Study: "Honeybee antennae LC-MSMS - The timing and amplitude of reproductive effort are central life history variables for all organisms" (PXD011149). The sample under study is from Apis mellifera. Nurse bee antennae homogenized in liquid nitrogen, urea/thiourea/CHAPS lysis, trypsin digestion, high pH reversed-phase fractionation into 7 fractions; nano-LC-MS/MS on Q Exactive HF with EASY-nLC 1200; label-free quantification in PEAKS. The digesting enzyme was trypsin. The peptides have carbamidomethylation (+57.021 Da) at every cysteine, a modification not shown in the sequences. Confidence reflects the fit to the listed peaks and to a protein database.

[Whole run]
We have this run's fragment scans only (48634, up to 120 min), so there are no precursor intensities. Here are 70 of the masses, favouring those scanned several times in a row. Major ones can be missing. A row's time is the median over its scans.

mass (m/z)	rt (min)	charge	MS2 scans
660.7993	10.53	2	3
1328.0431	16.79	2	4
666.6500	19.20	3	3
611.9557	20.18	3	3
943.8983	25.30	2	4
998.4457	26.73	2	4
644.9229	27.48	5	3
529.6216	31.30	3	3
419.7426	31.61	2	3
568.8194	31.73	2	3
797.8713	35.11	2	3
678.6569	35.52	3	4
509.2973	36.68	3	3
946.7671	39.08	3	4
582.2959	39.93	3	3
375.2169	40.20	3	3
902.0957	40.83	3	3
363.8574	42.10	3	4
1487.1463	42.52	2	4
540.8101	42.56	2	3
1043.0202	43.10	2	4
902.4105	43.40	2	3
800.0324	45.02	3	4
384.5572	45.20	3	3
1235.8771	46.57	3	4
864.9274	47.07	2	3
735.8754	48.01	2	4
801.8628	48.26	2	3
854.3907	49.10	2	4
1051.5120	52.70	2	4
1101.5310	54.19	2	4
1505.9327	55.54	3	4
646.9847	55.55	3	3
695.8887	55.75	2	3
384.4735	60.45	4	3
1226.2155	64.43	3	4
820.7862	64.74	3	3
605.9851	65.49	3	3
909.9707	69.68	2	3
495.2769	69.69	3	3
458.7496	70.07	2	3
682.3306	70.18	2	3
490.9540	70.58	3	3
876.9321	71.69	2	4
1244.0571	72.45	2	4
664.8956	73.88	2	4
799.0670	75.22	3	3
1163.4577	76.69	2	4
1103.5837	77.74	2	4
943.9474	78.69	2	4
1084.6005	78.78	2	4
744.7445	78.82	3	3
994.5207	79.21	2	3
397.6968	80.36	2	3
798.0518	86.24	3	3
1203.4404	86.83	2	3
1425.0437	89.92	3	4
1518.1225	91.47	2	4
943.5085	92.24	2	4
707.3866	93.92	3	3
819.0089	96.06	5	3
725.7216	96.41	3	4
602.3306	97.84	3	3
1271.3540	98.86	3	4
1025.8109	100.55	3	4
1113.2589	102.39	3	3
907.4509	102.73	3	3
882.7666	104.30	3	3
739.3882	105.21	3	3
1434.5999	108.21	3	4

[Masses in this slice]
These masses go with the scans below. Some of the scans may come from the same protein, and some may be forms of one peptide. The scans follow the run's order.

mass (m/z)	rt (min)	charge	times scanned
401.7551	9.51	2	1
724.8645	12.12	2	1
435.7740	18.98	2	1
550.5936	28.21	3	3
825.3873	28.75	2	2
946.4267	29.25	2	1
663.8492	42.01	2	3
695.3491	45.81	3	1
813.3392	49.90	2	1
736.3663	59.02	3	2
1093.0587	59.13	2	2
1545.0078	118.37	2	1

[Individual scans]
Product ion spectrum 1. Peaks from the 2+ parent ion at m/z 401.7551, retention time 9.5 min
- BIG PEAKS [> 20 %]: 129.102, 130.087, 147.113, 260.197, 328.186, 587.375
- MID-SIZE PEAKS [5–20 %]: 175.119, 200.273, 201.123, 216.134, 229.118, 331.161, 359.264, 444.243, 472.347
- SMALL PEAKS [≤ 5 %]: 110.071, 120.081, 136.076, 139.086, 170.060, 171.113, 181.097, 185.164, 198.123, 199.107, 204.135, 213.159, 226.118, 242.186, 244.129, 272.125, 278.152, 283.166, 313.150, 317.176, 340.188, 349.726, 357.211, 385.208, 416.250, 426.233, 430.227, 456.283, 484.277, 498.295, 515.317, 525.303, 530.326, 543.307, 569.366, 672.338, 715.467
Peptide: SKDIVLK, probability 65% or SKDLVIK, probability 30%
I/L variants: identical fragment masses.
Annotated peaks (first sequence): {"129.102": "y1-H2O", "130.087": "y1-NH3", "147.113": "y1", "185.164": "IV-CO internal", "198.123": "b2-H2O", "199.107": "b2-NH3", "201.123": "DI-CO internal", "213.159": "IV internal", "216.134": "b2", "229.118": "DI internal", "242.186": "y2-H2O", "244.129": "KD internal", "260.197": "y2", "313.150": "b3-H2O", "328.186": "DIV internal", "331.161": "b3", "349.726": "y6-NH3 2+", "357.211": "KDI internal", "359.264": "y3", "416.250": "a4", "426.233": "b4-H2O", "444.243": "b4", "456.283": "KDIV internal", "472.347": "y4", "515.317": "a5", "525.303": "b5-H2O", "543.307": "b5", "569.366": "y5-H2O", "587.375": "y5", "715.467": "y6"}

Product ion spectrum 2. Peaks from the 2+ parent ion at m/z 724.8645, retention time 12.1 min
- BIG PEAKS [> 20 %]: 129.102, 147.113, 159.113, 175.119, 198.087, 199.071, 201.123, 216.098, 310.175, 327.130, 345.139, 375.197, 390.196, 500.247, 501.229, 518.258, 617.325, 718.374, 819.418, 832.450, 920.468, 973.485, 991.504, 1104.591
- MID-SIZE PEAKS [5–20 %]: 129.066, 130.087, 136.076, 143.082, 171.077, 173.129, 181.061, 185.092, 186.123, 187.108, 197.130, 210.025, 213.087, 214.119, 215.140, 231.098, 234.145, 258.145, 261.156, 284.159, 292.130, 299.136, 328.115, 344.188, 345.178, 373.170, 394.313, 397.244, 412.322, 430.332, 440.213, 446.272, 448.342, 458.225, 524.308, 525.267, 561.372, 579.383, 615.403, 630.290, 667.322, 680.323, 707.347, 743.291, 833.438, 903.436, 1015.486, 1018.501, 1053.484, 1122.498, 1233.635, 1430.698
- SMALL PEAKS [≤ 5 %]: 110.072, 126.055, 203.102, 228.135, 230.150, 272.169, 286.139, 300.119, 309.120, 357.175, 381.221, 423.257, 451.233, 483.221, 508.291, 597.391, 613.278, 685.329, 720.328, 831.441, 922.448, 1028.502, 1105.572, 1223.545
Peptide: NTELATTTVQNEK, probability 99%
Annotated peaks: {"129.102": "y1-H2O", "130.087": "y1-NH3", "147.113": "y1", "173.129": "TV-CO internal", "185.092": "TT-H2O internal", "198.087": "b2-H2O", "199.071": "b2-NH3", "201.123": "TV internal", "203.102": "TT internal", "213.087": "TE-H2O internal", "216.098": "b2", "228.135": "VQ internal", "231.098": "TE internal", "258.145": "y2-H2O", "327.130": "b3-H2O", "328.115": "b3-NH3", "345.139": "b3", "373.170": "y3-NH3", "390.196": "y3", "440.213": "b4-H2O", "458.225": "b4", "500.247": "y4-H2O", "501.229": "y4-NH3", "518.258": "y4", "613.278": "b6-NH3", "617.325": "y5", "718.374": "y6", "819.418": "y7", "903.436": "y8-NH3", "920.468": "y8", "973.485": "y9-H2O", "991.504": "y9", "1104.591": "y10", "1233.635": "y11"}

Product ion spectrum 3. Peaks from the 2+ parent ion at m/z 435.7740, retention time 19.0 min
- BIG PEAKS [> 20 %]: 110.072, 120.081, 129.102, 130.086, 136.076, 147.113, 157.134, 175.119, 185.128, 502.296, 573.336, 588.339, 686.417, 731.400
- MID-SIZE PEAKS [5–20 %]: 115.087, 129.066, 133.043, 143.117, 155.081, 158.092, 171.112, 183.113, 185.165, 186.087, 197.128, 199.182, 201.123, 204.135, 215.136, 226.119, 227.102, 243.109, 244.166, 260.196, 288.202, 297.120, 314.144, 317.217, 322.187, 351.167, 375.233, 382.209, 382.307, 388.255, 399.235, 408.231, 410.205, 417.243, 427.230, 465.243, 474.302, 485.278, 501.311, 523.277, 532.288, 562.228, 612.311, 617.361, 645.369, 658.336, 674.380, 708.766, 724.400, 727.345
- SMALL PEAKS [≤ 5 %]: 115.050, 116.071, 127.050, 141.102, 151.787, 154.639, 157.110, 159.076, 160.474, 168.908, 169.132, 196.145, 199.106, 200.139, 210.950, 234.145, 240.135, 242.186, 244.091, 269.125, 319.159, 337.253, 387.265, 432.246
Peptide: ALIANAGLK, probability 99%
Annotated peaks: {"129.102": "y1-H2O", "130.086": "y1-NH3", "147.113": "y1", "157.134": "a2", "185.128": "b2", "242.186": "y2-H2O", "243.109": "NAG internal", "260.196": "y2", "314.144": "ANAG internal", "317.217": "y3", "388.255": "y4", "485.278": "y5-NH3", "502.296": "y5", "573.336": "y6", "686.417": "y7"}

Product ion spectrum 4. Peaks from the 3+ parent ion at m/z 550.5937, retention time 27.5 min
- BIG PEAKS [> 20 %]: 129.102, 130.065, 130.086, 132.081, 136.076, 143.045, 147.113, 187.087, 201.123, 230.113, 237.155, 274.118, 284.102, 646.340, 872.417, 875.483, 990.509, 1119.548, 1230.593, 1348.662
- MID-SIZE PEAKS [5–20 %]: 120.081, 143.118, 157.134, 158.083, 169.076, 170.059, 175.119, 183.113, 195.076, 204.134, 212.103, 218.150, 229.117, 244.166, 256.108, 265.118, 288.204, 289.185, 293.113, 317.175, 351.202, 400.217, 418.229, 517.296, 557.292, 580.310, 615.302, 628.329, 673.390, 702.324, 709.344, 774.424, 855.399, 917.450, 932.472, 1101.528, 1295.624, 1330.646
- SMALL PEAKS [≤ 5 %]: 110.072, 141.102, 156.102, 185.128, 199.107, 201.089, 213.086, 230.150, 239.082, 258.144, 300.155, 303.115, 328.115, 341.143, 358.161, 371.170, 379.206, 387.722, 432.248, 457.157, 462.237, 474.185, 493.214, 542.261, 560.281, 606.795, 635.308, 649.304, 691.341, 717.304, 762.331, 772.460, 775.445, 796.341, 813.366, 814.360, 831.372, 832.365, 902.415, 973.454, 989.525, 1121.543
Peptide: DWTQEDTKEVEAAK, probability 99%
Annotated peaks: {"129.102": "y1-H2O", "130.086": "y1-NH3", "147.113": "y1", "201.089": "EA internal", "201.123": "y2-NH3", "212.103": "TQ-H2O internal", "218.150": "y2", "229.117": "EV internal", "230.113": "TQ internal", "230.150": "TK internal", "258.144": "KE internal", "274.118": "a2", "284.102": "b2-H2O", "289.185": "y3", "300.155": "VEA internal", "358.161": "EVE internal", "379.206": "y7-NH3 2+", "387.722": "y7 2+", "400.217": "y4-H2O", "418.229": "y4", "474.185": "TQED internal", "517.296": "y5", "560.281": "y10 2+", "615.302": "y11-H2O 2+", "628.329": "y6-H2O", "646.340": "y6", "774.424": "y7", "875.483": "y8", "990.509": "y9", "1101.528": "y10-H2O", "1119.548": "y10", "1230.593": "y11-NH3", "1330.646": "y12-H2O", "1348.662": "y12"}

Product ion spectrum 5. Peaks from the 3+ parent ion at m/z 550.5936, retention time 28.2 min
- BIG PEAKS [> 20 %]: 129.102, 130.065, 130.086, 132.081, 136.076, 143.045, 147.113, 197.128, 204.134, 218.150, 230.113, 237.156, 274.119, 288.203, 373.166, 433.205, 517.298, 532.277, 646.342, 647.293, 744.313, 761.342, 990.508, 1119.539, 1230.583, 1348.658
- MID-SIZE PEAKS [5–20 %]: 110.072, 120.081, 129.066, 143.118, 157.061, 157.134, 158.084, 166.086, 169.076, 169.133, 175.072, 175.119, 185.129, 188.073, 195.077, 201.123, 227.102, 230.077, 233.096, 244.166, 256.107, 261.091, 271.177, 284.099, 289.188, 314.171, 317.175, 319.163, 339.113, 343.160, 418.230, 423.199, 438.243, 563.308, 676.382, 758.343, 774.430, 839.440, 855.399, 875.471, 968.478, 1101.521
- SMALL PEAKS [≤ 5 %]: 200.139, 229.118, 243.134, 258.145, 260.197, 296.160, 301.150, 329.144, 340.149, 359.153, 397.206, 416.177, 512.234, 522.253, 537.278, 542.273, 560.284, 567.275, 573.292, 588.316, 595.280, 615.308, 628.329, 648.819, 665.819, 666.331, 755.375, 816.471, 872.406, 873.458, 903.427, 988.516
Same precursor as scan 4. The peaks in common include scan 4's y5, y6, y7, y8, y9, y10, y10 2+ and y12.
Peptide: DWTQEDTKEVEAAK, probability 99%
Annotated peaks: {"129.102": "y1-H2O", "130.086": "y1-NH3", "147.113": "y1", "200.139": "y2-H2O", "201.123": "y2-NH3", "218.150": "y2", "271.177": "y3-H2O", "274.119": "a2", "284.099": "b2-H2O", "289.188": "y3", "359.153": "TQE internal", "418.230": "y4", "438.243": "y8 2+", "517.298": "y5", "560.284": "y10 2+", "615.308": "y11-H2O 2+", "628.329": "y6-H2O", "646.342": "y6", "665.819": "y12-H2O 2+", "666.331": "y12-NH3 2+", "774.430": "y7", "875.471": "y8", "990.508": "y9", "1101.521": "y10-H2O", "1119.539": "y10", "1230.583": "y11-NH3", "1348.658": "y12"}

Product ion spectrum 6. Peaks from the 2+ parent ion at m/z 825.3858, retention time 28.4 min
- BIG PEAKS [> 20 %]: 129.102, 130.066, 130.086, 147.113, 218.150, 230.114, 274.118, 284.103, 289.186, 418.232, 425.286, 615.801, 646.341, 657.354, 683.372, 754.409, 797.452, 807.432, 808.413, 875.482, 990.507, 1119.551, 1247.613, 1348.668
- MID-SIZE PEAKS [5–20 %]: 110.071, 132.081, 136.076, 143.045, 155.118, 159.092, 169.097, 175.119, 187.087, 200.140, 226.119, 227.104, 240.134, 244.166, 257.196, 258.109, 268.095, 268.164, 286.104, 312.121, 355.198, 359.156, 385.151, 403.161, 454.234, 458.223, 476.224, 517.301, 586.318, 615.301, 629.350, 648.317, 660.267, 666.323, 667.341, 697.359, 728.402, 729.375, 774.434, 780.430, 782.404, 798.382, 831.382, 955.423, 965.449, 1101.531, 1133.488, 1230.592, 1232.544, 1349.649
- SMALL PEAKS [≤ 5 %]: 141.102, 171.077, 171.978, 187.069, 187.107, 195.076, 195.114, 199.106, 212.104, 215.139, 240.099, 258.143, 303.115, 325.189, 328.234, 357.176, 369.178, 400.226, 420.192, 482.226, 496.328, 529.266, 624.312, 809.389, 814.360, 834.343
Same neutral mass as scan 5, in a different charge state and at about the same time. The peaks in common include scan 5's y4, y5, y6, y7, y8, y9, y10 and y12.
Peptide: DWTQEDTKEVEAAK, probability 99%
Annotated peaks: {"129.102": "y1-H2O", "130.086": "y1-NH3", "147.113": "y1", "159.092": "immonium W", "200.140": "y2-H2O", "212.104": "TQ-H2O internal", "218.150": "y2", "230.114": "TQ internal", "240.099": "QE-H2O internal", "240.134": "KE-H2O internal", "258.109": "QE internal", "258.143": "KE internal", "274.118": "a2", "284.103": "b2-H2O", "289.186": "y3", "359.156": "TQE internal", "385.151": "b3-H2O", "400.226": "y4-H2O", "403.161": "b3", "418.232": "y4", "517.301": "y5", "615.301": "y11-H2O 2+", "615.801": "y11-NH3 2+", "624.312": "y11 2+", "646.341": "y6", "660.267": "b5", "666.323": "y12-NH3 2+", "774.434": "y7", "875.482": "y8", "990.507": "y9", "1101.531": "y10-H2O", "1119.551": "y10", "1133.488": "b9", "1230.592": "y11-NH3", "1232.544": "b10", "1247.613": "y11", "1348.668": "y12"}

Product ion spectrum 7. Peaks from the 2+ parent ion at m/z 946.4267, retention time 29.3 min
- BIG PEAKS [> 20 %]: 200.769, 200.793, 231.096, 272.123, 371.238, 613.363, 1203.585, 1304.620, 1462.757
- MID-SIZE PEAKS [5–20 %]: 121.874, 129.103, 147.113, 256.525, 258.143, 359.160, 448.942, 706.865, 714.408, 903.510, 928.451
Peptide: not identified

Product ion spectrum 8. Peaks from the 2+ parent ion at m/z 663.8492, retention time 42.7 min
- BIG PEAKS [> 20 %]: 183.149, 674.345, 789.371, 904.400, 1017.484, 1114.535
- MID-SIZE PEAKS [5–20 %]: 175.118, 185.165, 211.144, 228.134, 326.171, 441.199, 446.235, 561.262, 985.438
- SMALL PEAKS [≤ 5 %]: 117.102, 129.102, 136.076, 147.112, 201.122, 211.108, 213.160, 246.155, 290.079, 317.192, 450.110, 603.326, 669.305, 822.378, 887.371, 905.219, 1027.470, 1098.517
Peptide: IVPIDDLDEAAR, probability 99%
Annotated peaks: {"175.118": "y1", "183.149": "PI-CO internal", "185.165": "a2", "211.144": "PI internal", "213.160": "b2", "246.155": "y2", "317.192": "y3", "326.171": "PID internal", "441.199": "PIDD internal", "446.235": "y4", "561.262": "y5", "669.305": "PIDDLD internal", "674.345": "y6", "789.371": "y7", "887.371": "y8-NH3", "904.400": "y8", "1017.484": "y9", "1114.535": "y10"}

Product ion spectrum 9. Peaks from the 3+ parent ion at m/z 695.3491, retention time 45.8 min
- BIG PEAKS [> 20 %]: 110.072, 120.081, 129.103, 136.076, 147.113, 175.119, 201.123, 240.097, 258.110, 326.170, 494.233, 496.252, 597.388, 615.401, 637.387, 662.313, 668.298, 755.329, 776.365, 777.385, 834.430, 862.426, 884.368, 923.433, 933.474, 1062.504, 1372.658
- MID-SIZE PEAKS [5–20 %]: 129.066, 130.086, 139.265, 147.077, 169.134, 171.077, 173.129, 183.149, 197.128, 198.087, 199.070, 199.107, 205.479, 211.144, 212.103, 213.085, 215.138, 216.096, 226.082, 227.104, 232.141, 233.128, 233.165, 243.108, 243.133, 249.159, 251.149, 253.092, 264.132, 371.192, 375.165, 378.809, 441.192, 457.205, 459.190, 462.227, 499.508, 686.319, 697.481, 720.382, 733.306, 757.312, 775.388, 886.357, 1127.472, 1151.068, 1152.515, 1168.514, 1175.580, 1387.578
Peptide: LHGGEPANFLDVGGGASTSAVK, probability 90%
Annotated peaks: {"110.072": "immonium H", "120.081": "immonium F", "129.103": "y1-H2O", "130.086": "y1-NH3", "147.113": "y1", "198.087": "GAS-H2O internal", "216.096": "GAS internal", "243.108": "GGGA internal", "251.149": "b2", "462.227": "b9 2+", "494.233": "b5", "662.313": "b7", "720.382": "y8", "776.365": "b8", "834.430": "y10", "923.433": "b9"}

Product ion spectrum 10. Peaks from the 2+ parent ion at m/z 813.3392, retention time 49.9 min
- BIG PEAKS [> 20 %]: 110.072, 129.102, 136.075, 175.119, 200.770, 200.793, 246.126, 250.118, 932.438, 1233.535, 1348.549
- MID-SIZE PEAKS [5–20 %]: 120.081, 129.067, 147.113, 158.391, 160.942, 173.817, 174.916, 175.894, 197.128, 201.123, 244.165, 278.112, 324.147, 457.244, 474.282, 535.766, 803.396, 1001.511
Peptide: NYDDGEEEAEWLR, probability 99%
Annotated peaks: {"136.075": "immonium Y", "175.119": "y1", "250.118": "a2", "278.112": "b2", "474.282": "y3", "803.396": "y6", "932.438": "y7", "1233.535": "y10", "1348.549": "y11"}

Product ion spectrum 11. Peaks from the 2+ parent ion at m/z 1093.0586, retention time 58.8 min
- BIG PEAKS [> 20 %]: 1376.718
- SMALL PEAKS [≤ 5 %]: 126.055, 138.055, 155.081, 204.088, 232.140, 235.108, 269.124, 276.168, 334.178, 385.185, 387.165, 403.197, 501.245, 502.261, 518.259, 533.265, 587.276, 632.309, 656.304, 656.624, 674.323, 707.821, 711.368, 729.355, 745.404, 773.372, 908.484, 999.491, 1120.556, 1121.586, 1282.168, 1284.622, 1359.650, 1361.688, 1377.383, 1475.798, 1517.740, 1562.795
Peptide: SFVTTSSVPGSQVYLVQETR, probability 90%
Annotated peaks: {"155.081": "PG internal", "235.108": "b2", "276.168": "y2", "334.178": "b3", "518.259": "b5-H2O", "533.265": "y4", "632.309": "PGSQVY internal", "908.484": "y7", "1376.718": "y12", "1475.798": "y13", "1562.795": "y14"}

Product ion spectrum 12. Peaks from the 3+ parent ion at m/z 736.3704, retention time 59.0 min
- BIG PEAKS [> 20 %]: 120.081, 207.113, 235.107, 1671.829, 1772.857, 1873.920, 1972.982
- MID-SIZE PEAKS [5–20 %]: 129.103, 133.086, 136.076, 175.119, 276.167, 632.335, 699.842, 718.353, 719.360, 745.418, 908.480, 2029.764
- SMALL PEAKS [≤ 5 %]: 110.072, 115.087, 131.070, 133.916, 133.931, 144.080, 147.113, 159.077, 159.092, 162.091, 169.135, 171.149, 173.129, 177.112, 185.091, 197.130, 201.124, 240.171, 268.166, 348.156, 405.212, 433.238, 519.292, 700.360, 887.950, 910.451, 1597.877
Peptide: unknown

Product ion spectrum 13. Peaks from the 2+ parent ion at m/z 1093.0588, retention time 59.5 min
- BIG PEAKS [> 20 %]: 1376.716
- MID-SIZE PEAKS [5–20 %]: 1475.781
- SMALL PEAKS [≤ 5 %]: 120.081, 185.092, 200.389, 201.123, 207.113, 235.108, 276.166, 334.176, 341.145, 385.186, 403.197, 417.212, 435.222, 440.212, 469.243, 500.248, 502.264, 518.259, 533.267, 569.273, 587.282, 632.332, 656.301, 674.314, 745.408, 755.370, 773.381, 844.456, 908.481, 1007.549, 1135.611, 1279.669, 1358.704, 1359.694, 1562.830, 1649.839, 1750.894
Same precursor as scan 11. The peaks in common include that scan's b2, b3, y2, y4, y7, y12 and y13.
Peptide: SFVTTSSVPGSQVYLVQETR, probability 99%
Annotated peaks: {"120.081": "immonium F", "201.123": "VT internal", "207.113": "a2", "235.108": "b2", "276.166": "y2", "334.176": "b3", "417.212": "b4-H2O", "435.222": "b4", "469.243": "PGSQV internal", "518.259": "b5-H2O", "533.267": "y4", "632.332": "y5", "908.481": "y7", "1007.549": "y8", "1135.611": "y9", "1279.669": "y11", "1358.704": "y12-H2O", "1359.694": "y12-NH3", "1376.716": "y12", "1475.781": "y13", "1649.839": "y15", "1750.894": "y16"}

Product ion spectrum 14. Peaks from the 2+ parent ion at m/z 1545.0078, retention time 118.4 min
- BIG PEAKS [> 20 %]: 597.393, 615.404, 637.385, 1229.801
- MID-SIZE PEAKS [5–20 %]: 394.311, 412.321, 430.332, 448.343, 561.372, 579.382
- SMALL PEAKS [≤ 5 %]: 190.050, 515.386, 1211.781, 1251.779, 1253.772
Peptide: none found

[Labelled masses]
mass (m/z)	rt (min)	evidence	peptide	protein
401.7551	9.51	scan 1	SKDIVLK (I or L uncertain)	Succinate--CoA ligase [ADP-forming] subunit beta, mitochondrial (A0A7M7R874)
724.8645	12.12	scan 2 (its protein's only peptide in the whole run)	NTELATTTVQNEK	Serine/threonine-protein phosphatase 6 regulatory subunit 3 isoform X1 (A0A7M7GTI9) (rests on one peptide)
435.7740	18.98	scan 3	ALIANAGLK	Succinate--CoA ligase [ADP-forming] subunit beta, mitochondrial (A0A7M7R874)
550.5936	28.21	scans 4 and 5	DWTQEDTKEVEAAK	Succinate--CoA ligase [ADP-forming] subunit beta, mitochondrial (A0A7M7R874)
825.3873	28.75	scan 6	DWTQEDTKEVEAAK	Succinate--CoA ligase [ADP-forming] subunit beta, mitochondrial (A0A7M7R874)
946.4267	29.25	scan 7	not assigned	-
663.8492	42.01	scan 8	IVPIDDLDEAAR	Succinate--CoA ligase [ADP-forming] subunit beta, mitochondrial (A0A7M7R874)
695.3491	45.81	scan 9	LHGGEPANFLDVGGGASTSAVK	Succinate--CoA ligase [ADP-forming] subunit beta, mitochondrial (A0A7M7R874)
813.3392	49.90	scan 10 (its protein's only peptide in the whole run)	NYDDGEEEAEWLR	Rho GTPase-activating protein conundrum (A0A7M7MPJ7) (rests on one peptide)
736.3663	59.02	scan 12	not assigned	-
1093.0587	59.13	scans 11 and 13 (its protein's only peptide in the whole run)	SFVTTSSVPGSQVYLVQETR	Paramyosin, short form-like (A0A7M7MKN0) (rests on one peptide)
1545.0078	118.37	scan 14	not assigned	-

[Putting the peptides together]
- Scans 1, 3, 4, 5, 6, 8 and 9: 5 peptides of Succinate--CoA ligase [ADP-forming] subunit beta, mitochondrial (LOC551958, A0A7M7R874). These scans cover residues 481-487, 681-694, 725-746 and 806-826 of its 853 residues.